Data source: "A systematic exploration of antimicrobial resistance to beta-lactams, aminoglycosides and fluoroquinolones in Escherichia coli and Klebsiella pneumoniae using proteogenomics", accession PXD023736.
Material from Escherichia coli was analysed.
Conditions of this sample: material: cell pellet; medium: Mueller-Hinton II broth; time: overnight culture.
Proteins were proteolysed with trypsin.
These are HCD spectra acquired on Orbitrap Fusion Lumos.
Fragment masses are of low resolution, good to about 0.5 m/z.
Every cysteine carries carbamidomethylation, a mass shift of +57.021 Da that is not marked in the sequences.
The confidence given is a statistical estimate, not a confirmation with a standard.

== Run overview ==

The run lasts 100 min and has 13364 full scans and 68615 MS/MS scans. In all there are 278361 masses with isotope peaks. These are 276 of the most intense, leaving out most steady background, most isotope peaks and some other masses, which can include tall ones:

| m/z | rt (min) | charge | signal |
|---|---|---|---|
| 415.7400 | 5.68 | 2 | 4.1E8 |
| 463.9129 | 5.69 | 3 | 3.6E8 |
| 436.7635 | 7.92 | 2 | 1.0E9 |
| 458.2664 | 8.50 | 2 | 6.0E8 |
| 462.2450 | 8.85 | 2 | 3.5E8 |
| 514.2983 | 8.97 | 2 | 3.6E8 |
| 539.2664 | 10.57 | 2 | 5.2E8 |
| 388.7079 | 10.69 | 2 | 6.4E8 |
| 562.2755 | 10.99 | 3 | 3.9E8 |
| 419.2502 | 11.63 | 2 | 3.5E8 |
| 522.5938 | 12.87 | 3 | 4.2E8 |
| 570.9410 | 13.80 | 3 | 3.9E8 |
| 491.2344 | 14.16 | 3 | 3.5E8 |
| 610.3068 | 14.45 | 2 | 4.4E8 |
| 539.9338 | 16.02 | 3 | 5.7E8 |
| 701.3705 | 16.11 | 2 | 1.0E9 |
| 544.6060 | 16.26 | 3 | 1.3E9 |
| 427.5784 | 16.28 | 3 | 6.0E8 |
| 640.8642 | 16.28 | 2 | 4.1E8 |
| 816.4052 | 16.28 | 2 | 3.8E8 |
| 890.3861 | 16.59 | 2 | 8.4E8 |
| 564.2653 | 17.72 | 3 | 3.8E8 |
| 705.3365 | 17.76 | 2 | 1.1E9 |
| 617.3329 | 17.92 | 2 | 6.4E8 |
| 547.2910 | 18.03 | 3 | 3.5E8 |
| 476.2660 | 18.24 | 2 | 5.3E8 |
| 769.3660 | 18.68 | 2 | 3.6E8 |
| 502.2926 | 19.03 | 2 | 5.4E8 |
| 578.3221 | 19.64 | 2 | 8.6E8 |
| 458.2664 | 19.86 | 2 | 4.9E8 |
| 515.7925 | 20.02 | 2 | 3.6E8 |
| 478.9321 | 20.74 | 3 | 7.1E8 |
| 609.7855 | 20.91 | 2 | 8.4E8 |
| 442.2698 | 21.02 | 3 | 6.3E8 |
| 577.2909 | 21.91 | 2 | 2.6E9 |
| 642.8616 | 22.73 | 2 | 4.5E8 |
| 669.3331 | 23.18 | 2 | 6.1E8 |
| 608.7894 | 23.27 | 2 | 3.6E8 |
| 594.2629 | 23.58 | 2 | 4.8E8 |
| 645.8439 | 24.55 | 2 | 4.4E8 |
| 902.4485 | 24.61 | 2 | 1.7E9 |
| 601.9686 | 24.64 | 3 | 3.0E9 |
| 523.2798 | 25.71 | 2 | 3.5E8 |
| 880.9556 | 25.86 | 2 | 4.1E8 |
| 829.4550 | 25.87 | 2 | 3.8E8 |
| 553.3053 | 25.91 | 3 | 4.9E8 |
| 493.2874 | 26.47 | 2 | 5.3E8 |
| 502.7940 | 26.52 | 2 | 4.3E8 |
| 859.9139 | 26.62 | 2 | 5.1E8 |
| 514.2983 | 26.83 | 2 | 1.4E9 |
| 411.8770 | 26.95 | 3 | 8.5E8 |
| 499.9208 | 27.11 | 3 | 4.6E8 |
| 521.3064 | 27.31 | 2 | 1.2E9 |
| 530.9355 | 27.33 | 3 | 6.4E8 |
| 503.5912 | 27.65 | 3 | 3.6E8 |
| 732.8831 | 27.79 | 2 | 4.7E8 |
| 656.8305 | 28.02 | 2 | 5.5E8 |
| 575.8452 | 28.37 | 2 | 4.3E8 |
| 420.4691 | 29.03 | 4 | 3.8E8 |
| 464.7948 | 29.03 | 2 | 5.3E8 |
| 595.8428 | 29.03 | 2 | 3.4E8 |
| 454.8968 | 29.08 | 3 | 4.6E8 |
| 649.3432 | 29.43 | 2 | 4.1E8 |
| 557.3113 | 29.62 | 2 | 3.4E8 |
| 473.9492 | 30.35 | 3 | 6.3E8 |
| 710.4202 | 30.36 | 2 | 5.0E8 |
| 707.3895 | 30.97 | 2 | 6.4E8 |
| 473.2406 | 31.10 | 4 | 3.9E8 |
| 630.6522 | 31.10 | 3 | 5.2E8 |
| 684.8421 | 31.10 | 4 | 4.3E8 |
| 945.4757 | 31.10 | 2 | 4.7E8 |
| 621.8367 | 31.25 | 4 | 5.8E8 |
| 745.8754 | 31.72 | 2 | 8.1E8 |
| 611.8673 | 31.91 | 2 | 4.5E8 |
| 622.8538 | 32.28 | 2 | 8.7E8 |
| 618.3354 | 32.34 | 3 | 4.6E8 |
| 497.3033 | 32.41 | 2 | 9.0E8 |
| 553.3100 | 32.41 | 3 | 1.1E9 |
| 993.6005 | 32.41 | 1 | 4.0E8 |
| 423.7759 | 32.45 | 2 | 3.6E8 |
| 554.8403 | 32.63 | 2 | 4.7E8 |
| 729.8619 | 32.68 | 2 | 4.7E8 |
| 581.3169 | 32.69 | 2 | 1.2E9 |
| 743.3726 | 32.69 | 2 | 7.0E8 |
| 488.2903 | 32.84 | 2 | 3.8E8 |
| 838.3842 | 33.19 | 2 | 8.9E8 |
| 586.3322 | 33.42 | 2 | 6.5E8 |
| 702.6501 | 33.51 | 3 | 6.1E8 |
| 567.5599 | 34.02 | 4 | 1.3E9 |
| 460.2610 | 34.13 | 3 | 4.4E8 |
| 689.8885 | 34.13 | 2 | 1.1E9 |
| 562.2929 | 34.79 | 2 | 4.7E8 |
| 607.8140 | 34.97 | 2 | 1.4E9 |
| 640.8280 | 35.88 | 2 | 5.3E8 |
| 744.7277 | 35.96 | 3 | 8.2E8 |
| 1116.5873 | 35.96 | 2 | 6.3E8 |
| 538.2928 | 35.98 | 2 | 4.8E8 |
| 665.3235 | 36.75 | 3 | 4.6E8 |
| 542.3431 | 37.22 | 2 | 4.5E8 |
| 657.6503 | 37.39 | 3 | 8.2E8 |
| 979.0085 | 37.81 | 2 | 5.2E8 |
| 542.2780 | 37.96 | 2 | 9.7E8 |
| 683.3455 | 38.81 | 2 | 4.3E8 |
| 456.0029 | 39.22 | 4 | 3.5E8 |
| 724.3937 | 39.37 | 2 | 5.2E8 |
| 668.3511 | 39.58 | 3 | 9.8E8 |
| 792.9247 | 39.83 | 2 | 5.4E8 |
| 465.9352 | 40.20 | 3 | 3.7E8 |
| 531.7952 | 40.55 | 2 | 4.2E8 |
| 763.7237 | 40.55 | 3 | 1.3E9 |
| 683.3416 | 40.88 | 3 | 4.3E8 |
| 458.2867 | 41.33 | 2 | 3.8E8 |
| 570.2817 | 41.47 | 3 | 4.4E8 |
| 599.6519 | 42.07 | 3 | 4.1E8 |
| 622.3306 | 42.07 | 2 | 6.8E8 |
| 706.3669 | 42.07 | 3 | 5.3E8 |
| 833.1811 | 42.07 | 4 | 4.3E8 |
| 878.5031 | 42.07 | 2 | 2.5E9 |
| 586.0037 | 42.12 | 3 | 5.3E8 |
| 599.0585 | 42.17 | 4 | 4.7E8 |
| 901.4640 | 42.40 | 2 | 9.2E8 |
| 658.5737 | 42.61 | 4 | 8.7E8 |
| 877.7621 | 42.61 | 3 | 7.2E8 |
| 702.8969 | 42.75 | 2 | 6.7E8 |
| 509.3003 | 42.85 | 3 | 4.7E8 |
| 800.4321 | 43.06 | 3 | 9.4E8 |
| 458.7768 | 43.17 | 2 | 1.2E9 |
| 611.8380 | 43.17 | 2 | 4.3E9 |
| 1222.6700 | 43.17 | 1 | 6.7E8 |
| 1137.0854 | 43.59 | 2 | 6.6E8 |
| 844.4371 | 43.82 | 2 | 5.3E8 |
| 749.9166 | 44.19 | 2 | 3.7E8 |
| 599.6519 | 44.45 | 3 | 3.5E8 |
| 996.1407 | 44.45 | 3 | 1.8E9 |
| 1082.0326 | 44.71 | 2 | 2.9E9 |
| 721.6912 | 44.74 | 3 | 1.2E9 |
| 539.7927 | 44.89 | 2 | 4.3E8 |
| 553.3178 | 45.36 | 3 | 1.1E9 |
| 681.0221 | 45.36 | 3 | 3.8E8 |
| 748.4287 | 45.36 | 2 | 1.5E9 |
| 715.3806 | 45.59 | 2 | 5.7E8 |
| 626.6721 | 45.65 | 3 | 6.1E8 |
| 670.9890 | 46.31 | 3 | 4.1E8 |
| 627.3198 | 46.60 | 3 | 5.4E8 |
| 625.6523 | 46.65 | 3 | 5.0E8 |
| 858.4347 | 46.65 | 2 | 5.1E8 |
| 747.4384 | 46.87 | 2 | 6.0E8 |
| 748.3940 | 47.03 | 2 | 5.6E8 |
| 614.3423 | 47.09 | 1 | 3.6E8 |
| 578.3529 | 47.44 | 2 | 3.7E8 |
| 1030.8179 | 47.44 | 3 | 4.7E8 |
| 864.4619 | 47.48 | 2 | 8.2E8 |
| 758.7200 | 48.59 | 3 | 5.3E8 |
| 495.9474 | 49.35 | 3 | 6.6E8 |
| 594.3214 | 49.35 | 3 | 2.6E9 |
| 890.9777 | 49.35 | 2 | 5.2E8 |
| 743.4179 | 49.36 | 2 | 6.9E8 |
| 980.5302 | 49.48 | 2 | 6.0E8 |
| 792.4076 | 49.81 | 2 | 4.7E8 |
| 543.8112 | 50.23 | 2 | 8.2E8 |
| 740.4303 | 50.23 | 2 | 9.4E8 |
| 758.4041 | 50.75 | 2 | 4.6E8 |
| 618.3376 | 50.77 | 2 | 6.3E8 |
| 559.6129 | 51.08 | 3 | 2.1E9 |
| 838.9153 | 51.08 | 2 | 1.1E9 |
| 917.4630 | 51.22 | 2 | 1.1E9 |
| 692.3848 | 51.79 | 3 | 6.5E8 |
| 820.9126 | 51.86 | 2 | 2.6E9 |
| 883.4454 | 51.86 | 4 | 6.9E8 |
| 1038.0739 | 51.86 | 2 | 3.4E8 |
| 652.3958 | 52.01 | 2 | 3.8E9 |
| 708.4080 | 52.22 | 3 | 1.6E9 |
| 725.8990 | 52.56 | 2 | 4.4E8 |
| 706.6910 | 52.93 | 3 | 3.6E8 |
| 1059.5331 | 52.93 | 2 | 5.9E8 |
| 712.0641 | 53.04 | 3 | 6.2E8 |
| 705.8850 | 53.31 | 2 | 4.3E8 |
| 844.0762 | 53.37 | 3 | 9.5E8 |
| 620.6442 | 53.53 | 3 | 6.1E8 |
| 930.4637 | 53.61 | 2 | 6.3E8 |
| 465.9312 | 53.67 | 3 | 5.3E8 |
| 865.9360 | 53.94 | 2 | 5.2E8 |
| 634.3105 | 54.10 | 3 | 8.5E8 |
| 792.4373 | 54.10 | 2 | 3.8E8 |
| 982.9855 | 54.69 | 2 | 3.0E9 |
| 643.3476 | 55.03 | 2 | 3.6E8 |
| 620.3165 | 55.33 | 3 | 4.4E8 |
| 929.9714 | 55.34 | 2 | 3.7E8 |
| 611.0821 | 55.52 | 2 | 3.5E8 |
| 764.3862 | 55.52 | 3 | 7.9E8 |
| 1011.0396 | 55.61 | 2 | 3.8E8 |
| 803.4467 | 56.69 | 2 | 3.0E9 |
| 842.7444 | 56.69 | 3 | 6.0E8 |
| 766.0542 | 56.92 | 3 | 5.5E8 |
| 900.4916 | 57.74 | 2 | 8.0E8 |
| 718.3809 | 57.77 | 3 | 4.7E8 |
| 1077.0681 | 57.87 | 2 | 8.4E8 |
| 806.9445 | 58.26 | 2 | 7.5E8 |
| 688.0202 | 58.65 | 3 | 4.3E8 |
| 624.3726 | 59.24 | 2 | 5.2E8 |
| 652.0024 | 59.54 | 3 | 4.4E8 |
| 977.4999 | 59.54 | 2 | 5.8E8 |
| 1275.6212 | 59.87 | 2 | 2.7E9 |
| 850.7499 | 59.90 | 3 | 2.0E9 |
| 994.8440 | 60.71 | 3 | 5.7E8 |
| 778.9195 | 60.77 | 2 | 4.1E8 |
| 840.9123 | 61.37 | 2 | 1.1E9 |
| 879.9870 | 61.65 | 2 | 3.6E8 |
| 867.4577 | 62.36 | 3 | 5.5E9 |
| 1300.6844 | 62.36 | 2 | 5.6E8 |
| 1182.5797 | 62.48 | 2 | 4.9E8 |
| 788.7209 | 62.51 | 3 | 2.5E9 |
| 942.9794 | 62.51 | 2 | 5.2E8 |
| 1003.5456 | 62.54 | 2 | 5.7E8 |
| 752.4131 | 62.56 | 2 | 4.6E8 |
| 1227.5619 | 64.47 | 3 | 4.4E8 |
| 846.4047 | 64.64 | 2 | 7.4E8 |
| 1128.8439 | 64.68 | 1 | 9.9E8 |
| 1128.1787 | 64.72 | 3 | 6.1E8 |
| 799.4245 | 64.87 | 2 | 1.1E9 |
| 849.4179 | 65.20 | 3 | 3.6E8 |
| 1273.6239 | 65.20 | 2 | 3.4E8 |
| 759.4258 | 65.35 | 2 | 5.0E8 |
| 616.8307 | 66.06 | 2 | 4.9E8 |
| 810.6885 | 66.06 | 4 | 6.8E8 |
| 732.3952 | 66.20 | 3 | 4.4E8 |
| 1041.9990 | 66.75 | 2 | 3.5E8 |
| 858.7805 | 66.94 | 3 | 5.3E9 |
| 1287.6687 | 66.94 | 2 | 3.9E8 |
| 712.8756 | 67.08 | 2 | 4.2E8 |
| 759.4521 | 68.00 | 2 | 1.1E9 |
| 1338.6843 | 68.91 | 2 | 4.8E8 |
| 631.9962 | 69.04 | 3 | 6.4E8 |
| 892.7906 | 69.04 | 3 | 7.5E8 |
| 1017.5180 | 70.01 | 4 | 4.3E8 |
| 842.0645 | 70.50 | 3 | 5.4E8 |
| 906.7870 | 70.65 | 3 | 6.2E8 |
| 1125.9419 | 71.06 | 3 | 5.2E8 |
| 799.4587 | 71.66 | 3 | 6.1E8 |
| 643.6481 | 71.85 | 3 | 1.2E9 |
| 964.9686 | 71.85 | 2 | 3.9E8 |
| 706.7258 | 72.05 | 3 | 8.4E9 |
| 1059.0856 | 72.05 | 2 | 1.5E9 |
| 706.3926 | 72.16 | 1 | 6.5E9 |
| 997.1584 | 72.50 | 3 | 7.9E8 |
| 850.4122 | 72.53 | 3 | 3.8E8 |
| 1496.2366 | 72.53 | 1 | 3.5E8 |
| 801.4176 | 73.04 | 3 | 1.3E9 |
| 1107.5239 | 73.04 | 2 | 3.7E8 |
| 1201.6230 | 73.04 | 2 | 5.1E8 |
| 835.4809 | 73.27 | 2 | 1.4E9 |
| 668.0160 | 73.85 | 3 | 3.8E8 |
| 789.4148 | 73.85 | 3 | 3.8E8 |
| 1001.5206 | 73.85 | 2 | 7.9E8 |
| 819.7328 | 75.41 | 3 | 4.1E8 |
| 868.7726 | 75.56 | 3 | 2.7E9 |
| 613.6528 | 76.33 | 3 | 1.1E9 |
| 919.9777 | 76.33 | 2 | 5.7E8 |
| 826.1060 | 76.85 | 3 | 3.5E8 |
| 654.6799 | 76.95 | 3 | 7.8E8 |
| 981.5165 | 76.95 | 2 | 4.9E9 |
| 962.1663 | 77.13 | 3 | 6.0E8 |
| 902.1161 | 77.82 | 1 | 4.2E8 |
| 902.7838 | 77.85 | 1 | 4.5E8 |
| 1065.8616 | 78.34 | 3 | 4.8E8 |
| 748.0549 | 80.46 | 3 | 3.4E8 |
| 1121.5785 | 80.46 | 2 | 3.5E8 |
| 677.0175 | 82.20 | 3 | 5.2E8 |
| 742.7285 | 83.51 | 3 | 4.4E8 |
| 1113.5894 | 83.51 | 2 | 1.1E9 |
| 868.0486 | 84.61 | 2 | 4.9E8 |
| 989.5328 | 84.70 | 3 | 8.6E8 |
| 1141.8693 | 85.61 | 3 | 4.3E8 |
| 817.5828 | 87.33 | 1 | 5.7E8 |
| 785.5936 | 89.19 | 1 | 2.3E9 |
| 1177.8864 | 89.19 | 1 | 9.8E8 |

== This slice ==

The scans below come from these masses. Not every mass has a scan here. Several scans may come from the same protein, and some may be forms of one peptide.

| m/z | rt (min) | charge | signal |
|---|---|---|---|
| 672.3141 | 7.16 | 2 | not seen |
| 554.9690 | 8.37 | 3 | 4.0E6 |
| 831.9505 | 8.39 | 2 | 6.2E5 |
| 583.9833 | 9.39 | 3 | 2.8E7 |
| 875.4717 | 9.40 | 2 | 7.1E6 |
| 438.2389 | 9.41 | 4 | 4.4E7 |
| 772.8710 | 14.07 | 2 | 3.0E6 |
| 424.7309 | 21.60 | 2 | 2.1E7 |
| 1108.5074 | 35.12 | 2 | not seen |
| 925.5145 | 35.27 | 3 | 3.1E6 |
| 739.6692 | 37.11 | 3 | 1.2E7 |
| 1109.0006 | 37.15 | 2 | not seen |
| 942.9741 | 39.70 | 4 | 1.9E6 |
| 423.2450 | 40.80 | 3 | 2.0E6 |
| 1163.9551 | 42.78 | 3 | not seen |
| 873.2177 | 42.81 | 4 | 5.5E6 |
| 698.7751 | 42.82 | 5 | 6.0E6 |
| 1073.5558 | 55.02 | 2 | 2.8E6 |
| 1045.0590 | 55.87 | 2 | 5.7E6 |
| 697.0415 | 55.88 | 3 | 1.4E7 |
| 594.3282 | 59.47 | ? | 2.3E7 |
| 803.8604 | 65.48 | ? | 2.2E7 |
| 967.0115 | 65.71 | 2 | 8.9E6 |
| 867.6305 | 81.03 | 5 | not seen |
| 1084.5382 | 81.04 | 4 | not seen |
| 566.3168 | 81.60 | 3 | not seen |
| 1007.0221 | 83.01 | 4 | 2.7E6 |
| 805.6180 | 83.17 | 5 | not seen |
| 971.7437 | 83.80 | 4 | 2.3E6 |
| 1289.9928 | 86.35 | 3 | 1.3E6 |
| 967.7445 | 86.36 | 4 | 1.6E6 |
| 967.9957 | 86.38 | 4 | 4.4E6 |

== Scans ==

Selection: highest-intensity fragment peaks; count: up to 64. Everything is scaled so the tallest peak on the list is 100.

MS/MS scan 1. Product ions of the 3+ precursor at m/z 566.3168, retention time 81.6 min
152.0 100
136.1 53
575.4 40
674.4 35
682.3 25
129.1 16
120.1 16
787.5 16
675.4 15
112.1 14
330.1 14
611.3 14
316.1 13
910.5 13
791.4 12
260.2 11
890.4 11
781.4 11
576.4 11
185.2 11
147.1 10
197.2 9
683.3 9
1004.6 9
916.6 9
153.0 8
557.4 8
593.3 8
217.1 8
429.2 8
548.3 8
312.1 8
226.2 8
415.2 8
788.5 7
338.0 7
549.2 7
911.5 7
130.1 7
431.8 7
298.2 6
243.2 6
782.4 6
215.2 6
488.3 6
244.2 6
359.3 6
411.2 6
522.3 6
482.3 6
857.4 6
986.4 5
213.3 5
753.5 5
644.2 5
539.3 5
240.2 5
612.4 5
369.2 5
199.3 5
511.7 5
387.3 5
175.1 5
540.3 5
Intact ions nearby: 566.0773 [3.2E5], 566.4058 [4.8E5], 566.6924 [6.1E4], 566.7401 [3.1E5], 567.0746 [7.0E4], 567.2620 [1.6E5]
Peak assignments: 112.1 b1, 129.1 y1-H2O, 147.1 y1, 197.2 a2, 243.2 y2-NH3, 260.2 y2, 359.3 y3, 482.3 b4, 488.3 y4, 557.4 y5-H2O, 575.4 y5, 576.4 y5 M+1, 593.3 b5-H2O, 611.3 b5, 612.4 b5 M+1, 674.4 y6, 675.4 y6 M+1, 682.3 b6, 683.3 b6 M+1, 781.4 b7, 782.4 b7 M+1, 787.5 y7, 788.5 y7 M+1, 910.5 b8, 911.5 b8 M+1, 916.6 y8
Best candidate: (pyro)-QIEKEAVEIVSEVLK (firm)
Protein: Phosphoglucomutase (pgm, P36938)

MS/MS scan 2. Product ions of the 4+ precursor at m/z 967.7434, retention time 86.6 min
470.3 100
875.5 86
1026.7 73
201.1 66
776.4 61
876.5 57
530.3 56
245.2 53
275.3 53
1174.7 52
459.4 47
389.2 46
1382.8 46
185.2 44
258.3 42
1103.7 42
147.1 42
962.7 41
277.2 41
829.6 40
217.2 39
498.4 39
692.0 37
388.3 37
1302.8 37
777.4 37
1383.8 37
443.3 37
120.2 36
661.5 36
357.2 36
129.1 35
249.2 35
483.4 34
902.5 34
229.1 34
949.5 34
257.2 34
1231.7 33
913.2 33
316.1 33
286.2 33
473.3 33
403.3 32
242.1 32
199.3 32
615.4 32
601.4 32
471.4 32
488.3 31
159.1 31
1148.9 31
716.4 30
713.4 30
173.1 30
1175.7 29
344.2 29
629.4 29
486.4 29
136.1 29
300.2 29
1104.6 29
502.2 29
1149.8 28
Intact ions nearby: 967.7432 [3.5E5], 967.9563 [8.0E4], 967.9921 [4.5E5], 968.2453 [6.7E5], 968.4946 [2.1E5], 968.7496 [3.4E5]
Peak assignments: 120.2 immonium F, 129.1 y1-H2O, 147.1 y1, 173.1 a2, 201.1 b2, 257.2 y2-H2O, 275.3 y2, 286.2 a3, 388.3 y3, 459.4 y4, 530.3 y5, 629.4 b6, 661.5 y6, 776.4 y7, 777.4 y7 M+1, 875.5 y8, 876.5 y8 M+1, 913.2 b17(2+), 962.7 b18(2+), 1026.7 b19(2+), 1103.7 y10, 1104.6 y10 M+1, 1148.9 b21(2+), 1174.7 y11, 1175.7 y11 M+1
Best candidate: ISLDEAMASGHVKEQDLVQPFVEGLADIVDMAAIQK (good)
Protein: Phosphoglucomutase (pgm, P36938)

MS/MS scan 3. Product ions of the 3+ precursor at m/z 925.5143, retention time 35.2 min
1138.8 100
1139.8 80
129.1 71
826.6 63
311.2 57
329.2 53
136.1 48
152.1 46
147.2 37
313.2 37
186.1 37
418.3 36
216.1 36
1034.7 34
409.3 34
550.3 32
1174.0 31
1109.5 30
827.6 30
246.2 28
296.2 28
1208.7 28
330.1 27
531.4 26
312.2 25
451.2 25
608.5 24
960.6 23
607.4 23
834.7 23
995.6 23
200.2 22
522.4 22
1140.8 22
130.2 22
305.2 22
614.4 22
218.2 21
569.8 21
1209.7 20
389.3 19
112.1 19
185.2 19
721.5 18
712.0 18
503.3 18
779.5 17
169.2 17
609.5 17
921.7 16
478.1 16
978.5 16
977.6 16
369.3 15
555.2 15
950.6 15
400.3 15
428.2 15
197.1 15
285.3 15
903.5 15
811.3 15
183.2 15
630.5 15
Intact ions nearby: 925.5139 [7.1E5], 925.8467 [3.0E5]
Peak assignments: 129.1 y1-H2O, 136.1 immonium Y, 147.2 y1, 183.2 b2-H2O, 200.2 y2-H2O, 218.2 y2, 305.2 y3, 311.2 b3-H2O, 329.2 b3, 400.3 y4-H2O or a4, 418.3 y4, 428.2 b4, 478.1 y9(2+), 531.4 y5, 608.5 b6-H2O, 630.5 y6, 712.0 b13(2+), 826.6 y8, 827.6 y8 M+1, 960.6 b9-NH3, 977.6 b9, 1034.7 b10, 1138.8 y11, 1139.8 y11 M+1, 1174.0 y22(2+)
Best candidate: ISQVPTHDVGPYQNVPSKPVVILSAK isolated at M+1 (good)
Protein: Peptidyl-prolyl cis-trans isomerase A (ppiA, P0AFL5)

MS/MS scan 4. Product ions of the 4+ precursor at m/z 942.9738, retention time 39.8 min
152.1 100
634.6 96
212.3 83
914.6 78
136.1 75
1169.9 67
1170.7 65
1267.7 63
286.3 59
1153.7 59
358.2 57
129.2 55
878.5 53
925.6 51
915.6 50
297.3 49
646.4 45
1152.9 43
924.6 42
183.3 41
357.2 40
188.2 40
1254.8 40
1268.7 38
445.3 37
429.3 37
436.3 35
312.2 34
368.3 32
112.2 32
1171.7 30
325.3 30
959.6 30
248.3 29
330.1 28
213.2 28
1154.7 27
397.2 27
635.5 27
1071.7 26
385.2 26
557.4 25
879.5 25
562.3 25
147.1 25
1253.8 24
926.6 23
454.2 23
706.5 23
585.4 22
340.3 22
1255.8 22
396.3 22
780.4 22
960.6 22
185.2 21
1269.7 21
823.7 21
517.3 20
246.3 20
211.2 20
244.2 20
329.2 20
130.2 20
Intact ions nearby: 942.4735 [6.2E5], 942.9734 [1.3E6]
Peak assignments: 129.2 y1-H2O, 136.1 immonium Y, 147.1 y1, 212.3 b3, 248.3 y2, 325.3 b4, 329.2 y3-H2O, 396.3 b5, 562.3 y5, 780.4 b9, 925.6 y27(3+) or b19-H2O(2+), 959.6 y10, 960.6 y10 M+1, 1169.9 y23(2+), 1267.7 y13, 1268.7 y13 M+1
Best candidate: GGPLADGIVITPSHNPPEDGGIKYNPPNGGPADTNVTK isolated at M+2 (tentative); alternatively GGPLADGIVITPSHNPPEDGGIKYNPPN(deam)GGPADTNVTK isolated at M+1 (speculative); alternatively GGPLADGIVITPSHN(deam)PPEDGGIKYNPPNGGPADTNVTK isolated at M+1 (speculative); alternatively GGPLADGIVITPSHNPPEDGGIKYN(deam)PPNGGPADTNVTK isolated at M+1 (speculative)
Protein: Phosphoglucomutase (pgm, P36938)

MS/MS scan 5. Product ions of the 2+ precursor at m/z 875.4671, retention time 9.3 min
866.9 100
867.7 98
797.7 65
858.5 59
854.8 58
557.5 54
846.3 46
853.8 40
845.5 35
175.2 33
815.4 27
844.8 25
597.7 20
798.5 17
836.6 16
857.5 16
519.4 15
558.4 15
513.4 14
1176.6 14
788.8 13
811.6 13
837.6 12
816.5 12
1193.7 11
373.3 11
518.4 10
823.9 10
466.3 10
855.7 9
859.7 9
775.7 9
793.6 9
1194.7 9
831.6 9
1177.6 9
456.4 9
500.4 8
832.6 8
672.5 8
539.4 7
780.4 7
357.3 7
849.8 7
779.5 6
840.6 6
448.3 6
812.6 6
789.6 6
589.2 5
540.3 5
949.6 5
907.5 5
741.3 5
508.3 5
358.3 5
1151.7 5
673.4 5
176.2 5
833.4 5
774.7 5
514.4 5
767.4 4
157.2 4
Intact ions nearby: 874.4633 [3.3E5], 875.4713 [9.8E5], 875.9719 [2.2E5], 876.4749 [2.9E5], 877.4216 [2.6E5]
Peak assignments: 157.2 y1-H2O, 175.2 y1, 456.4 y4, 539.4 y5-H2O, 557.5 y5, 558.4 y5 M+1, 672.5 y6, 793.6 b7, 797.7 y14(2+), 866.9 prec-H2O(2+), 949.6 b8, 1176.6 b10-NH3, 1177.6 b10-NH3 M+1, 1193.7 b10, 1194.7 b10 M+1
Best candidate: RIGHTVEREDTPAIR (good)
Protein: Large ribosomal subunit protein uL30 (rpmD, P0AG53)

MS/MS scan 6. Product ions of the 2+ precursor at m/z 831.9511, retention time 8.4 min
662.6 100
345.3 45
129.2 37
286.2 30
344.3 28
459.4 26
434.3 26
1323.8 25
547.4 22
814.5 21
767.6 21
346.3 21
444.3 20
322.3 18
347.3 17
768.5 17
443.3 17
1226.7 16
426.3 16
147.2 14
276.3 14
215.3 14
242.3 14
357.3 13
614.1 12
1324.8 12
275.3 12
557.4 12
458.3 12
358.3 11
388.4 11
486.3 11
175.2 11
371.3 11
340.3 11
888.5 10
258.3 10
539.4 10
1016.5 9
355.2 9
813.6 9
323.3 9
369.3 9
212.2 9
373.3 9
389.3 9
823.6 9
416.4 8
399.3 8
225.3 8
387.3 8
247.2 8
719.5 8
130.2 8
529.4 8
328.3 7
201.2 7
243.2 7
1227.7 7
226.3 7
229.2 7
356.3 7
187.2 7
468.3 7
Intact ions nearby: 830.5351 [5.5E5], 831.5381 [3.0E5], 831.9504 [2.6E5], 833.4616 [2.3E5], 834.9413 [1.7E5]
Peak assignments: 175.2 y1, 322.3 b3-H2O, 328.3 y3-NH3, 340.3 b3, 345.3 y3, 459.4 y4, 557.4 y5-NH3, 614.1 y11(2+), 662.6 y12(2+), 719.5 y13(2+), 888.5 y8, 1016.5 y9, 1226.7 y11, 1227.7 y11 M+1, 1323.8 y12, 1324.8 y12 M+1
Best candidate: KPNPPIKNEADNGLR (firm)
Protein: Peptidyl-prolyl cis-trans isomerase A (ppiA, P0AFL5)

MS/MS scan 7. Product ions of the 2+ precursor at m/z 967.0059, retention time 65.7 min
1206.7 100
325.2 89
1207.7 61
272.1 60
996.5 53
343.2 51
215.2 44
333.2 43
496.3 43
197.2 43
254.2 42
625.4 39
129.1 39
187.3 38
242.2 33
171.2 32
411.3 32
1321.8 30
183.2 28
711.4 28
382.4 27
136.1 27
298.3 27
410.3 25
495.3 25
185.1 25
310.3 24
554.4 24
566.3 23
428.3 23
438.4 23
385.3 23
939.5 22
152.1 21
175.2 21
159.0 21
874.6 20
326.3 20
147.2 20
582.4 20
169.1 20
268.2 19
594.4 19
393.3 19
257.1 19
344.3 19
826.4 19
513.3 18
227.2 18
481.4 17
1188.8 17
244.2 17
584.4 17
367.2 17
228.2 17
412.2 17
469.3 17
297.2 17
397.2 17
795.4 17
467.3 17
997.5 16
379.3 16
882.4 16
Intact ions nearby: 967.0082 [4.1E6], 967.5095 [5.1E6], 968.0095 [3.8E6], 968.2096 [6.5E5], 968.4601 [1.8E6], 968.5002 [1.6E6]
Peak assignments: 129.1 b2, 136.1 immonium Y, 147.2 y1, 159.0 immonium W, 242.2 b3, 325.2 b4-H2O, 333.2 y2, 343.2 b4, 428.3 a5, 438.4 b5-H2O, 495.3 b6-H2O, 496.3 y3, 513.3 b6, 584.4 a7, 594.4 b7-H2O, 625.4 y4, 795.4 y6, 882.4 y7, 939.5 y8, 996.5 y9, 997.5 y9 M+1, 1206.7 y11, 1207.7 y11 M+1, 1321.8 y12
Best candidate: AGLTLGVDPLGGSGIEYWK (firm)
Protein: Phosphoglucomutase (pgm, P36938)

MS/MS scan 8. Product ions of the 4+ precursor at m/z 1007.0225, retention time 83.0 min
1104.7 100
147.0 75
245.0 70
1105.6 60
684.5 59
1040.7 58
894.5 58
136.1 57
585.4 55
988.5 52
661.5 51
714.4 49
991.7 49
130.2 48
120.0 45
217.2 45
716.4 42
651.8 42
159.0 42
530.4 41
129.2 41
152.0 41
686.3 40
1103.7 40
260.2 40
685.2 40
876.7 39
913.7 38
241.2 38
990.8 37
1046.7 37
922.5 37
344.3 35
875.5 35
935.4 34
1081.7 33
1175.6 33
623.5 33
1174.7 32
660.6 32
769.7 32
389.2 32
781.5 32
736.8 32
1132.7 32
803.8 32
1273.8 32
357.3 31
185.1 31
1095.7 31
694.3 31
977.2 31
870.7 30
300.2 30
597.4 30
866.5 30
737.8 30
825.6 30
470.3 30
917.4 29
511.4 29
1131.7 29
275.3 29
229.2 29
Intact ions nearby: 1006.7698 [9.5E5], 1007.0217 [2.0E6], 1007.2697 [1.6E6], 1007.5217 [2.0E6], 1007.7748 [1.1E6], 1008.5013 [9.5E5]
Peak assignments: 120.0 immonium F, 129.2 a1 or y1-H2O, 147.0 y1, 275.3 y2, 357.3 b3, 470.3 b4, 530.4 y5, 585.4 b5, 661.5 y6, 684.5 b13(2+), 694.3 b19(3+), 714.4 b6, 875.5 y8, 988.5 y9, 1040.7 b19(2+), 1103.7 y10, 1104.7 b20(2+), 1131.7 b11, 1174.7 y11
Best candidate: RISLDEAMASGHVKEQDLVQPFVEGLADIVDMAAIQK isolated at M+1 (firm)
Protein: Phosphoglucomutase (pgm, P36938)

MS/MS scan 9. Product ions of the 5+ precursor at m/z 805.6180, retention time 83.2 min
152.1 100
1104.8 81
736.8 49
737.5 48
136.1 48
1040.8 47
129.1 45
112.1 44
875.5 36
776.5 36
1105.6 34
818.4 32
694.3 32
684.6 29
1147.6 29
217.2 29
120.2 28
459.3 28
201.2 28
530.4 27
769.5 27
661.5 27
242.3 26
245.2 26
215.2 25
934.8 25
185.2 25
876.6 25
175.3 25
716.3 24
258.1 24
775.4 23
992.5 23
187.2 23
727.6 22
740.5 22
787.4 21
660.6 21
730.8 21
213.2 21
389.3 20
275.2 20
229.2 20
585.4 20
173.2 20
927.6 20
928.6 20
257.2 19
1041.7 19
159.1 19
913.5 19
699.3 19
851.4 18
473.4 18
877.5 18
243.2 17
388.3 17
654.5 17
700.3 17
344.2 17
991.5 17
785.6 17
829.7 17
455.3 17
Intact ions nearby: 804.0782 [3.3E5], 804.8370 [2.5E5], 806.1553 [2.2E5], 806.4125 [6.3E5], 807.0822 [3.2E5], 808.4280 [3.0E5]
Relative to scan 2, this peptide measures about 156.11 Da heavier. The peaks in common include that scan's y2, y3, y4, y5, y6, y7 and y8. Moved by the same mass, divided by the ion's charge: scan 2's b6 to 785.6 (b7 here), b18(2+) to 1040.8 (b19(2+) here), b19(2+) to 1104.8 (b20(2+) here).
Peak assignments: 120.2 immonium F, 129.1 y1-H2O or a1, 242.3 a2, 257.2 y2-H2O, 275.2 y2, 388.3 y3, 459.3 y4, 530.4 y5, 585.4 b5, 661.5 y6, 684.6 b13(2+), 694.3 b19(3+), 736.8 b20(3+), 776.5 y7, 785.6 b7, 818.4 b22(3+), 875.5 y8, 876.6 y8 M+1, 1040.8 b19(2+), 1104.8 b20(2+), 1147.6 y32(3+)
Best candidate: RISLDEAMASGHVKEQDLVQPFVEGLADIVDMAAIQK (firm)
Protein: Phosphoglucomutase (pgm, P36938)

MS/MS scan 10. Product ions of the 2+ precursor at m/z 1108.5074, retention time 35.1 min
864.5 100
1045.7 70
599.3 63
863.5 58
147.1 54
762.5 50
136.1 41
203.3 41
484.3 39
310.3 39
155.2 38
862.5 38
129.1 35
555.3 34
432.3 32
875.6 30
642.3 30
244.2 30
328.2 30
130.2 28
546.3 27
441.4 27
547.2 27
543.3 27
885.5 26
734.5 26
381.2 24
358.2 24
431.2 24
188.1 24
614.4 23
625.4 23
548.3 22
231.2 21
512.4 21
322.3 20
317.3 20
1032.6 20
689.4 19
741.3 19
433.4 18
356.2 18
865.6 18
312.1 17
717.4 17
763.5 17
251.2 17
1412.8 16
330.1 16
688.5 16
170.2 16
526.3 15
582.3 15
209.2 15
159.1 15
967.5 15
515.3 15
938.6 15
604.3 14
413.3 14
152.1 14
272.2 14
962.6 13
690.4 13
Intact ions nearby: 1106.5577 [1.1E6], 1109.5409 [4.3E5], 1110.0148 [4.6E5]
Peak assignments: 129.1 y1-H2O, 136.1 immonium Y, 147.1 y1, 159.1 immonium W, 203.3 a2, 231.2 b2, 310.3 y2, 381.2 y3, 543.3 b5-H2O, 625.4 y5, 717.4 b13(2+), 885.5 y16(2+), 967.5 y9, 1412.8 y13
Best candidate: VMTDNGWFAARPSGTEDAYK (good)
Protein: Phosphoglucomutase (pgm, P36938)

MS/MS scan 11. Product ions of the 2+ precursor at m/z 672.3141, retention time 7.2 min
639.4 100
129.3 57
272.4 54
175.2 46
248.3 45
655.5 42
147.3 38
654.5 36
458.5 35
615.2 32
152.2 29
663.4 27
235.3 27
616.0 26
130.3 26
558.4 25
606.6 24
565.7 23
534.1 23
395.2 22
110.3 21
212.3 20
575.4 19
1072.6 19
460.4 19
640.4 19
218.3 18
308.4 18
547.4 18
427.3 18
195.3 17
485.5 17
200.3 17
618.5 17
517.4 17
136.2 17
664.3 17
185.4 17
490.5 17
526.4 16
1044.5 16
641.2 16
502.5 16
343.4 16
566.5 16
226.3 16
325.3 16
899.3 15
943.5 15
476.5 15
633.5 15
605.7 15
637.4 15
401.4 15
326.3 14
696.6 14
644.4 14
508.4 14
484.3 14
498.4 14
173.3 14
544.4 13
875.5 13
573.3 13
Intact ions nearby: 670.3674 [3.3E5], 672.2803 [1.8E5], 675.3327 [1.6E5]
Peak assignments: 110.3 immonium H, 129.3 y1-H2O, 136.2 immonium Y, 147.3 y1, 195.3 b2-NH3, 200.3 y2-H2O, 212.3 b2, 218.3 y2, 460.4 y4, 575.4 y5, 606.6 b5 or y10-H2O(2+), 663.4 prec-H2O(2+), 875.5 y7
Best candidate: NPQEHYN(deam)ELAK (firm)
Protein: Phosphoglucomutase (pgm, P36938)

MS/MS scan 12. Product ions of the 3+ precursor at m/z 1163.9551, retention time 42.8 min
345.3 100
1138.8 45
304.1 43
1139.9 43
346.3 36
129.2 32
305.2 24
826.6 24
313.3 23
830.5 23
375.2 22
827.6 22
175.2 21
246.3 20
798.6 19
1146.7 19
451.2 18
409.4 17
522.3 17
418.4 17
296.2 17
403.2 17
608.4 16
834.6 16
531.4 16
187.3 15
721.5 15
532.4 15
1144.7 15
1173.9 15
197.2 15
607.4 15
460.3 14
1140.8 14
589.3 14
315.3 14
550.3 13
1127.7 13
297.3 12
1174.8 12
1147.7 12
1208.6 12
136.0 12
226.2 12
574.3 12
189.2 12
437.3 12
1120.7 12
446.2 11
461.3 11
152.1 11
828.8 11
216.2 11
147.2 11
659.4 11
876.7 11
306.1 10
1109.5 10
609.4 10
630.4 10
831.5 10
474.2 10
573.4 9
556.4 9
Peak assignments: 129.2 y1-H2O, 136.0 immonium Y, 147.2 y1, 189.2 b2, 304.1 b3, 305.2 y3, 375.2 a4, 403.2 b4, 418.4 y4, 446.2 a5, 474.2 b5, 531.4 y5, 589.3 b6, 630.4 y6, 826.6 y8, 830.5 b8, 831.5 b8 M+1, 1120.7 y11-H2O, 1138.8 y11, 1144.7 b11, 1173.9 y22(2+)
Best candidate: GMDVADKISQVPTHDVGPYQNVPSKPVVILSAK (good)
Protein: Peptidyl-prolyl cis-trans isomerase A (ppiA, P0AFL5)

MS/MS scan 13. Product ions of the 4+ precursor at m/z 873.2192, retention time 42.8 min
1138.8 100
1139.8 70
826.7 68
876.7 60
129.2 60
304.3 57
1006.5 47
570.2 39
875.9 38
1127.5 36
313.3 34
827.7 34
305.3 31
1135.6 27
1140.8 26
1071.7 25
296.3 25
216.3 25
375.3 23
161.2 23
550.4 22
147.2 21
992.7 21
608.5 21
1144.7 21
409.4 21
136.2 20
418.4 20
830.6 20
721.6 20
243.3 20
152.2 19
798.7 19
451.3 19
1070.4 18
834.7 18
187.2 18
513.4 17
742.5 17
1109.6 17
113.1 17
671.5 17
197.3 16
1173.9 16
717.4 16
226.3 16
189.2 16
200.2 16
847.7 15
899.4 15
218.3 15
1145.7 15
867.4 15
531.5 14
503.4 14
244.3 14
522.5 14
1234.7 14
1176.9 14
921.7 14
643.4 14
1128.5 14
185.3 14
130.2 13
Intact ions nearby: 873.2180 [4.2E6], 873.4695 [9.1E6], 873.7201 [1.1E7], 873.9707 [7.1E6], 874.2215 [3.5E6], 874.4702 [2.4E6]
The same neutral mass as scan 12, at another charge and at about the same time. Shared peaks include that scan's b11, y1, y3, y4, y5, y8, y11 and y22(2+).
Peak assignments: 129.2 y1-H2O, 136.2 immonium Y, 147.2 y1, 161.2 a2, 189.2 b2, 200.2 y2-H2O, 218.3 y2, 304.3 b3, 305.3 y3, 375.3 a4, 418.4 y4, 513.4 y5-H2O, 531.5 y5, 570.2 y11(2+), 671.5 y19(3+) or b19(3+), 717.4 b7, 826.7 y8, 827.7 y8 M+1, 830.6 b8, 847.7 b16(2+), 875.9 b17(2+), 899.4 y17(2+) or b9-H2O, 1070.4 b20(2+), 1127.5 b21(2+), 1138.8 y11, 1139.8 y11 M+1, 1144.7 b11, 1145.7 b11 M+1, 1173.9 y22(2+), 1176.9 b22(2+)
Best candidate: GMDVADKISQVPTHDVGPYQNVPSKPVVILSAK (firm)
Protein: Peptidyl-prolyl cis-trans isomerase A (ppiA, P0AFL5)

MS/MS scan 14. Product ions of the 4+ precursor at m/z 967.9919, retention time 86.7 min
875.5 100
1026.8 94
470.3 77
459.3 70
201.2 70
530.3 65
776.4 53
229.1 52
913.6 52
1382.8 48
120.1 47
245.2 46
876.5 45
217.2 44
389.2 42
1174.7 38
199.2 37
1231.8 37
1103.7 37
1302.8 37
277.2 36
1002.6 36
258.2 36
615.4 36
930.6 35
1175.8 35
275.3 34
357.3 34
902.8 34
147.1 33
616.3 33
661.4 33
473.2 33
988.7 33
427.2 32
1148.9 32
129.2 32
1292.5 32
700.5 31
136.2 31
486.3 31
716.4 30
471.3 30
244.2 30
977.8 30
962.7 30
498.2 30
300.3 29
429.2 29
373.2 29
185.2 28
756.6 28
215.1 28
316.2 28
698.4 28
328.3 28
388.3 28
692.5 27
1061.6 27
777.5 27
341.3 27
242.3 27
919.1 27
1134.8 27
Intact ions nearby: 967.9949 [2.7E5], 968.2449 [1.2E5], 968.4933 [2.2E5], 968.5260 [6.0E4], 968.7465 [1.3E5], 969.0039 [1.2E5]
Peak assignments: 120.1 immonium F, 129.2 y1-H2O, 147.1 y1, 201.2 b2, 215.1 b4(2+), 275.3 y2, 388.3 y3, 429.2 b4, 459.3 y4, 530.3 y5, 661.4 y6, 776.4 y7, 777.5 y7 M+1, 875.5 y8, 876.5 y8 M+1, 913.6 b17(2+), 988.7 y9, 1026.8 b19(2+), 1103.7 y10, 1148.9 b21(2+), 1174.7 y11, 1175.8 y11 M+1
Best candidate: ISLDEAMASGHVKEQ(deam)DLVQPFVEGLADIVDMAAIQK (tentative); alternatively ISLDEAMASGHVKEQDLVQPFVEGLADIVDMAAIQK isolated at M+1 (speculative); alternatively ISLDEAMASGHVKEQDLVQ(deam)PFVEGLADIVDMAAIQK (speculative)
Protein: Phosphoglucomutase (pgm, P36938), if the peptide is right

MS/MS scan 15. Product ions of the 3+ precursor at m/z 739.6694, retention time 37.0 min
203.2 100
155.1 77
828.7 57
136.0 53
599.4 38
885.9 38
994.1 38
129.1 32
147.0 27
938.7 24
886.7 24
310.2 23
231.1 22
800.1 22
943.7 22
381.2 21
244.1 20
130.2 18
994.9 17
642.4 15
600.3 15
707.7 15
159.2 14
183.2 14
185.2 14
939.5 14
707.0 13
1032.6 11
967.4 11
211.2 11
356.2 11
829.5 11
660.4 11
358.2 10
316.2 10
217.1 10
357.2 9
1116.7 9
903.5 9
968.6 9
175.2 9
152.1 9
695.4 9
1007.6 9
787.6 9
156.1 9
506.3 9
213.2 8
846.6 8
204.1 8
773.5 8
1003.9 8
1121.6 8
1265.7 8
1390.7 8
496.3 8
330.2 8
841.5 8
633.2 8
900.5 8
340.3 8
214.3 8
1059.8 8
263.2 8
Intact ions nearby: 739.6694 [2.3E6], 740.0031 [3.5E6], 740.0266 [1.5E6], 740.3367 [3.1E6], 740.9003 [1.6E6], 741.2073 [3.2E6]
Compared with scan 10, this peptide measures about 0.99 Da heavier. The peaks in common include scan 10's b2, y1, y2, y3, y9 and y16(2+).
Peak assignments: 129.1 y1-H2O, 136.0 immonium Y, 147.0 y1, 159.2 immonium W, 203.2 a2, 213.2 b2-H2O, 231.1 b2, 310.2 y2, 381.2 y3, 496.3 y4, 633.2 y12(2+), 707.0 y13(2+) or y19(3+), 800.1 y14(2+), 828.7 y15(2+), 885.9 y16(2+), 943.7 y17(2+), 967.4 y9, 994.1 y18(2+), 1059.8 y19(2+), 1265.7 y12
Best candidate: VMTDN(deam)GWFAARPSGTEDAYK (good)
Protein: Phosphoglucomutase (pgm, P36938)

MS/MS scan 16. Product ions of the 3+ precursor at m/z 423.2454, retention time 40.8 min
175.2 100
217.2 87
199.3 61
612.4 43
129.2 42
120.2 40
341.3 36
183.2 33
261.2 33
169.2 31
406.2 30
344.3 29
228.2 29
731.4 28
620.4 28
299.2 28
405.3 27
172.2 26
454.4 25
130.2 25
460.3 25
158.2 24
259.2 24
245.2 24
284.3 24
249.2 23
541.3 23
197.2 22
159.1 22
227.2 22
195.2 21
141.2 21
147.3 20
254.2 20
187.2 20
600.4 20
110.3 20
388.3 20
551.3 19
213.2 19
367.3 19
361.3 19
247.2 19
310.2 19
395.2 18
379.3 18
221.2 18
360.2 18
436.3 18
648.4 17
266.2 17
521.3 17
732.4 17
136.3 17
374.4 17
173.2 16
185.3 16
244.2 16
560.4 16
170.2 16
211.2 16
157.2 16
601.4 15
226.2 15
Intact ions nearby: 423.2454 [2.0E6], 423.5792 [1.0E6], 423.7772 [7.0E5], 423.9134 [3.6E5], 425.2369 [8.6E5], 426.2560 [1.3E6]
Peak assignments: 110.3 immonium H, 129.2 y1-H2O, 147.3 y1, 217.2 a2, 227.2 b2-H2O, 245.2 b2, 266.2 y2-H2O or y8(3+), 284.3 y2, 341.3 y3, 454.4 y4, 541.3 y5, 612.4 y6
Best candidate: MLLNALASLGHK (firm)
Protein: Intermembrane phospholipid transport system permease protein MlaE (mlaE, P64608)

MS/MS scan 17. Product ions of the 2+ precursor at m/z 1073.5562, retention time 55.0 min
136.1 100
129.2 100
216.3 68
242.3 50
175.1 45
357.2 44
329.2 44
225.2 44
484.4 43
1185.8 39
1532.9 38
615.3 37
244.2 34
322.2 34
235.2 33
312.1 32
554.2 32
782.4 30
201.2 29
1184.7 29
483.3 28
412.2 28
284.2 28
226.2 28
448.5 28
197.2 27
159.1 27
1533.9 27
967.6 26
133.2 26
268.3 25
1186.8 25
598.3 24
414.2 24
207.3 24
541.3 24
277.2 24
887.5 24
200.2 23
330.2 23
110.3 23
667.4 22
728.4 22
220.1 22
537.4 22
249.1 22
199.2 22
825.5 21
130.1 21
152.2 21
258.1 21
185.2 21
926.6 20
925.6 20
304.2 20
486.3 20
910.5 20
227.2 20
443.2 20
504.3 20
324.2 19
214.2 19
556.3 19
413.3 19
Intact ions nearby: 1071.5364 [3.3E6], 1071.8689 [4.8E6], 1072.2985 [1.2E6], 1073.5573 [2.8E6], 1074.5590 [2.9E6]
Peak assignments: 175.1 y1, 197.2 a2, 207.3 b2-H2O, 225.2 b2, 304.2 y2, 486.3 b4, 504.3 y4, 598.3 b5-NH3, 615.3 b5, 887.5 y8, 1184.7 y11
Best candidate: HSFNEPHILAIAQAIAEER (good)
Protein: Phosphoglucomutase (pgm, P36938)

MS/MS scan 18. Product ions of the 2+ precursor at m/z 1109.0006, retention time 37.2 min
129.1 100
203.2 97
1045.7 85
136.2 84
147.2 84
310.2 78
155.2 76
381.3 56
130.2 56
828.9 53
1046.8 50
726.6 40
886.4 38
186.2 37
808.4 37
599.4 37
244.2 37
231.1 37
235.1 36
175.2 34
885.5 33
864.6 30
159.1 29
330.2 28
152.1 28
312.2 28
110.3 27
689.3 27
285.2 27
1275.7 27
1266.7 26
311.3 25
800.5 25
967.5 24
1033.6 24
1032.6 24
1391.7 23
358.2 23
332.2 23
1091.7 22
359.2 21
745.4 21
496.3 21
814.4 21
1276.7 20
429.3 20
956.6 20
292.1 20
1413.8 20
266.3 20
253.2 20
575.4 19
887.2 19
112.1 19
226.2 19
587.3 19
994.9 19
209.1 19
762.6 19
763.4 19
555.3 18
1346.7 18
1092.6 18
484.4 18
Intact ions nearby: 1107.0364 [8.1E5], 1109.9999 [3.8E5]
Peak assignments: 129.1 y1-H2O, 136.2 immonium Y, 147.2 y1, 159.1 immonium W, 203.2 a2, 231.1 b2, 292.1 y2-H2O, 310.2 y2, 332.2 b3, 381.3 y3, 429.3 b4-H2O, 496.3 y4, 726.6 y6, 967.5 y9
Best candidate: VMTDN(deam)GWFAARPSGTEDAYK (speculative); alternatively VMTDNGWFAAR(cit)PSGTEDAYK (speculative); alternatively VMTDNGWFAARPSGTEDAYK isolated at M+1 (speculative)
Protein: Phosphoglucomutase (pgm, P36938), if the peptide is right

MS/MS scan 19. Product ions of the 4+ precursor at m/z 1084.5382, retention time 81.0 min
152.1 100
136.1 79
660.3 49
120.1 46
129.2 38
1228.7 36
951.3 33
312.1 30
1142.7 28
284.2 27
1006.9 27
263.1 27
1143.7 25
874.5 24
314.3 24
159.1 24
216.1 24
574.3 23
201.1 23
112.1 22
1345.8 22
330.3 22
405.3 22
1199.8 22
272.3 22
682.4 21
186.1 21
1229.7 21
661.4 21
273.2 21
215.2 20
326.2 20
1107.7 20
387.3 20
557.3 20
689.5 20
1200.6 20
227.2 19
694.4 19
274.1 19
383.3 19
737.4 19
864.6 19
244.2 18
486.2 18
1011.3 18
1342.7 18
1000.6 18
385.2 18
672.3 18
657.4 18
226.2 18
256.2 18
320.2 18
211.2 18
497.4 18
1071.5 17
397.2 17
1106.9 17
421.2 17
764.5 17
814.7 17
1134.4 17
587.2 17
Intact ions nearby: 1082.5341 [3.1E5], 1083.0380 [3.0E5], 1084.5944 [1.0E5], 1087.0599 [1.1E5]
Peak assignments: 120.1 immonium F, 129.2 y1-H2O, 136.1 immonium Y, 159.1 immonium W, 201.1 y2-NH3, 263.1 b2, 314.3 y3-NH3, 320.2 b3, 421.2 b4, 574.3 y5, 737.4 y6, 764.5 y13(2+), 864.6 y15(2+), 874.5 y7, 1071.5 y19(2+), 1142.7 y21(2+), 1228.7 y10, 1229.7 y10 M+1, 1342.7 y11
Best candidate: FDGTPWSTDKDGIIMCLLAAEITAVTGKNPQEHYNELAK isolated at M+1 (good)
Protein: Phosphoglucomutase (pgm, P36938)

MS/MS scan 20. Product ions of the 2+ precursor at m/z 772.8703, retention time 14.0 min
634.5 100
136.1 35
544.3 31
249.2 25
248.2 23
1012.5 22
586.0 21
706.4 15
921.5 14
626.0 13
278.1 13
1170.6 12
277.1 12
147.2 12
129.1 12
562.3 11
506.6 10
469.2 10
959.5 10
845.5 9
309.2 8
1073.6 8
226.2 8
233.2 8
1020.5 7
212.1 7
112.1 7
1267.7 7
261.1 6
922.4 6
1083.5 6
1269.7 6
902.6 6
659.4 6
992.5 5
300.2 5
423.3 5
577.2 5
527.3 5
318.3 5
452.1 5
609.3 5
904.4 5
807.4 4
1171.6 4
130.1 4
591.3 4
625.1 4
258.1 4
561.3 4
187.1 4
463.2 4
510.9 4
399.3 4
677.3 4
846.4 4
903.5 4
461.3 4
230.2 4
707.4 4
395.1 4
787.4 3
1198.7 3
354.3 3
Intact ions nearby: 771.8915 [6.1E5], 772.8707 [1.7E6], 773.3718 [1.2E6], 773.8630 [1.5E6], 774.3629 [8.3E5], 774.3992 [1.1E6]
Peak assignments: 129.1 y1-H2O, 147.2 y1, 230.2 y2-H2O, 248.2 y2, 261.1 b2-NH3, 278.1 b2, 423.3 y8(2+), 461.3 y4, 544.3 y5-H2O, 562.3 y5, 586.0 y12(2+), 634.5 y13(2+), 659.4 y6-H2O, 677.3 y6, 845.5 y8, 846.4 y8 M+1, 902.6 y9, 903.5 y9 M+1, 959.5 y10, 1073.6 y11, 1170.6 y12, 1171.6 y12 M+1, 1198.7 b12, 1267.7 y13, 1269.7 a13
Best candidate: YNPPNGGPADTNVTK (firm)
Protein: Phosphoglucomutase (pgm, P36938)

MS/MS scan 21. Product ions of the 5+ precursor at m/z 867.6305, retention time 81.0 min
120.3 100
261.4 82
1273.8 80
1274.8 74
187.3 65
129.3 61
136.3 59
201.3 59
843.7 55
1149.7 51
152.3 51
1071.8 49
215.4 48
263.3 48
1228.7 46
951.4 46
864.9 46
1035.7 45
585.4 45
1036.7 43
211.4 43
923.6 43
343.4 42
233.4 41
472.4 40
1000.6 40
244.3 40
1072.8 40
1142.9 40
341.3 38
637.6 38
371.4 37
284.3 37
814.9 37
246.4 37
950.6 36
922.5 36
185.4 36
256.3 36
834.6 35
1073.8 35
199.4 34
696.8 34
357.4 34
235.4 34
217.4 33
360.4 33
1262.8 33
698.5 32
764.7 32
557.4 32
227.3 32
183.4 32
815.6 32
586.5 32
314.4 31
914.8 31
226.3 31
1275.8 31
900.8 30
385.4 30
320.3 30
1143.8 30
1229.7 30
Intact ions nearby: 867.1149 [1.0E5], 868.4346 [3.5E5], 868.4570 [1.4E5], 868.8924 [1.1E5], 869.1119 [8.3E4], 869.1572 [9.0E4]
Peak assignments: 1071.8 y19(2+), 1142.9 y21(2+), 1228.7 y10, 1229.7 y10 M+1
Best candidate: FDGTPWSTDKDGIIMCLLAAEITAVTGKNPQEHYNELAK (tentative)
Protein: Phosphoglucomutase (pgm, P36938), if the peptide is right

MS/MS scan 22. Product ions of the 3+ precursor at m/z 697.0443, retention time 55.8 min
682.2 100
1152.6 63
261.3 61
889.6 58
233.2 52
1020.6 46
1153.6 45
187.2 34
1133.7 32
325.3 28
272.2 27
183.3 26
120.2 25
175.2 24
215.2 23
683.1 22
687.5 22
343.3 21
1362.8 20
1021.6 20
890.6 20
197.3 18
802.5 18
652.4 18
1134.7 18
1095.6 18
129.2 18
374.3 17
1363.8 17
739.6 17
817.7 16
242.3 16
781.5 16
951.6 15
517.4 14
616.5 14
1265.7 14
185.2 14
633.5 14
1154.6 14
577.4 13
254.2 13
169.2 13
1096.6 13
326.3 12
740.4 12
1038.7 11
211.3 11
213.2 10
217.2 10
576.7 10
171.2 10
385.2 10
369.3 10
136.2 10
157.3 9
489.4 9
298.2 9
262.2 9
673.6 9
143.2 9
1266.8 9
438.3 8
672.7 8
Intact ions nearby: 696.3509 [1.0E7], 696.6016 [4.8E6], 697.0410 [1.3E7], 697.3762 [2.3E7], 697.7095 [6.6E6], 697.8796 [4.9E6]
Compared with scan 7, the neutral mass is about 156.11 Da heavier. Recurring here: scan 7's b2, b3 and b4. Shifted by that mass: that scan's y2 to 489.4 (y3 here), y3 to 652.4 (y4 here), y4 to 781.5 (y5 here), y6 to 951.6 (y7 here), y7 to 1038.7 (y8 here).
Peak assignments: 129.2 b2, 136.2 immonium Y, 157.3 y1-H2O, 175.2 y1, 242.3 b3, 325.3 b4-H2O, 343.3 b4, 385.2 y10(3+), 438.3 b5-H2O, 489.4 y3, 517.4 b12-H2O(2+), 633.5 y11(2+), 652.4 y4, 682.2 y12(2+), 739.6 y13(2+), 781.5 y5, 817.7 y15(2+), 951.6 y7, 1020.6 y8-H2O, 1038.7 y8, 1095.6 y9, 1096.6 y9 M+1, 1152.6 y10, 1153.6 y10 M+1, 1265.7 y11, 1266.8 y11 M+1, 1362.8 y12, 1363.8 y12 M+1
Best candidate: AGLTLGVDPLGGSGIEYWKR (firm)
Protein: Phosphoglucomutase (pgm, P36938)

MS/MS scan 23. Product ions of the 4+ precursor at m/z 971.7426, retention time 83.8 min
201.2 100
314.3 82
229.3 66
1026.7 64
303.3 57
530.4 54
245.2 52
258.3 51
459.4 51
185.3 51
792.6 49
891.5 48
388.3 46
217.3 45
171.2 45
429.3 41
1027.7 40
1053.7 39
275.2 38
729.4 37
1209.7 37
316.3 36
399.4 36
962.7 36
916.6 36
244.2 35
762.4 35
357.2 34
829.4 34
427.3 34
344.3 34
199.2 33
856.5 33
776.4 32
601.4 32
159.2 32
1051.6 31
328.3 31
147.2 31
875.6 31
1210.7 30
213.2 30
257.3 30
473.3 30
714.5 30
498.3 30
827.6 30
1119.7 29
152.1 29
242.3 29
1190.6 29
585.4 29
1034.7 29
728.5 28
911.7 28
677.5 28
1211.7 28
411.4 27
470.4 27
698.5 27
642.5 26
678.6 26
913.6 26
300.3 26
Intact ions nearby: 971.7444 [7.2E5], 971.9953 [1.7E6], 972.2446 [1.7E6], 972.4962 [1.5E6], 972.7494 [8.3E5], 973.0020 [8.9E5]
Relative to scan 2, this peptide measures about 16.00 Da heavier. Shared peaks include that scan's b2, b18(2+), b19(2+), y1, y2, y3, y4 and y5. Moved by the same mass: scan 2's y6 to 677.5, y7 to 792.6, y8 to 891.5, y10 to 1119.7, y11 to 1190.6.
Peak assignments: 147.2 y1, 201.2 b2, 257.3 y2-H2O, 275.2 y2, 314.3 b3, 388.3 y3, 411.4 b4-H2O, 429.3 b4, 459.4 y4, 530.4 y5, 677.5 y6, 792.6 y7, 856.5 b16(2+), 891.5 y8, 962.7 b18(2+), 1026.7 b19(2+), 1119.7 y10, 1190.6 y11
Best candidate: ISLDEAMASGHVKEQDLVQPFVEGLADIVDM(ox)AAIQK (good)
Protein: Phosphoglucomutase (pgm, P36938)

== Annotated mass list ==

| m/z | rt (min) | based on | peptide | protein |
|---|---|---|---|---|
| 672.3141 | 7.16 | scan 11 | NPQEHYN(deam)ELAK | pgm |
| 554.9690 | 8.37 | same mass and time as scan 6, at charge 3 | KPNPPIKNEADNGLR | ppiA |
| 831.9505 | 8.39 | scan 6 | KPNPPIKNEADNGLR | ppiA |
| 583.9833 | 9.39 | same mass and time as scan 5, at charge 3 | RIGHTVEREDTPAIR | rpmD |
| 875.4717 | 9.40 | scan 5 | RIGHTVEREDTPAIR | rpmD |
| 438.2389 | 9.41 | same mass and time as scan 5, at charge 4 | RIGHTVEREDTPAIR | rpmD |
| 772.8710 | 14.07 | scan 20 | YNPPNGGPADTNVTK | pgm |
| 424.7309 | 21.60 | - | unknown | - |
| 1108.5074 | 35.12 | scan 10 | VMTDNGWFAARPSGTEDAYK | pgm |
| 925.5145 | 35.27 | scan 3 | ISQVPTHDVGPYQNVPSKPVVILSAK isolated at M+1 | ppiA |
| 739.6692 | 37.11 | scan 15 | VMTDN(deam)GWFAARPSGTEDAYK | pgm |
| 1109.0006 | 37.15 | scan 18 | VMTDN(deam)GWFAARPSGTEDAYK (only a guess) | pgm, if the peptide is right |
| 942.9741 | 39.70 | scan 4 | GGPLADGIVITPSHNPPEDGGIKYNPPNGGPADTNVTK isolated at M+2 (uncertain) | pgm |
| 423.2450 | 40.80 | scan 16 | MLLNALASLGHK | mlaE |
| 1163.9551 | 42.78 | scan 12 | GMDVADKISQVPTHDVGPYQNVPSKPVVILSAK | ppiA |
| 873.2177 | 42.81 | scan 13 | GMDVADKISQVPTHDVGPYQNVPSKPVVILSAK | ppiA |
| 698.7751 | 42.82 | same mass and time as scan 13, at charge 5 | GMDVADKISQVPTHDVGPYQNVPSKPVVILSAK | ppiA |
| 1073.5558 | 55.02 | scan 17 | HSFNEPHILAIAQAIAEER | pgm |
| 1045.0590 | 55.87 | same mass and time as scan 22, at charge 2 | AGLTLGVDPLGGSGIEYWKR | pgm |
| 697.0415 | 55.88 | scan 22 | AGLTLGVDPLGGSGIEYWKR | pgm |
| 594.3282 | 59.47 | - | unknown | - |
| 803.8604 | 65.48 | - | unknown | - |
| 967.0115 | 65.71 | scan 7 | AGLTLGVDPLGGSGIEYWK | pgm |
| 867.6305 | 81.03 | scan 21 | FDGTPWSTDKDGIIMCLLAAEITAVTGKNPQEHYNELAK (uncertain) | pgm, if the peptide is right |
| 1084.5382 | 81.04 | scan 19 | FDGTPWSTDKDGIIMCLLAAEITAVTGKNPQEHYNELAK isolated at M+1 | pgm |
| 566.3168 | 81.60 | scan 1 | (pyro)-QIEKEAVEIVSEVLK | pgm |
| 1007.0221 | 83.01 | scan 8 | RISLDEAMASGHVKEQDLVQPFVEGLADIVDMAAIQK isolated at M+1 | pgm |
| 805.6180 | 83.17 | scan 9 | RISLDEAMASGHVKEQDLVQPFVEGLADIVDMAAIQK | pgm |
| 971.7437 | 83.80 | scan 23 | ISLDEAMASGHVKEQDLVQPFVEGLADIVDM(ox)AAIQK | pgm |
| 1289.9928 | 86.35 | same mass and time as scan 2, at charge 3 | ISLDEAMASGHVKEQDLVQPFVEGLADIVDMAAIQK | pgm |
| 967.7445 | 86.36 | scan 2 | ISLDEAMASGHVKEQDLVQPFVEGLADIVDMAAIQK | pgm |
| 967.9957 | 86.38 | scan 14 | ISLDEAMASGHVKEQ(deam)DLVQPFVEGLADIVDMAAIQK (only a guess) | pgm, if the peptide is right |

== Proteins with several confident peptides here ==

- Scans 1, 2, 4, 7, 8, 9, 10, 11, 15, 17, 19, 20, 22 and 23: 11 peptides of Phosphoglucomutase (pgm, P36938). These scans cover residues 54-72, 134-171, 190-246, 400-438, 497-516 and 530-544 of its 546 residues. Scans 14, 18 and 21 may belong here too.
- Scans 3, 6, 12 and 13: 3 peptides of Peptidyl-prolyl cis-trans isomerase A (ppiA, P0AFL5). These scans cover residues 92-106 and 155-187 of its 190 residues.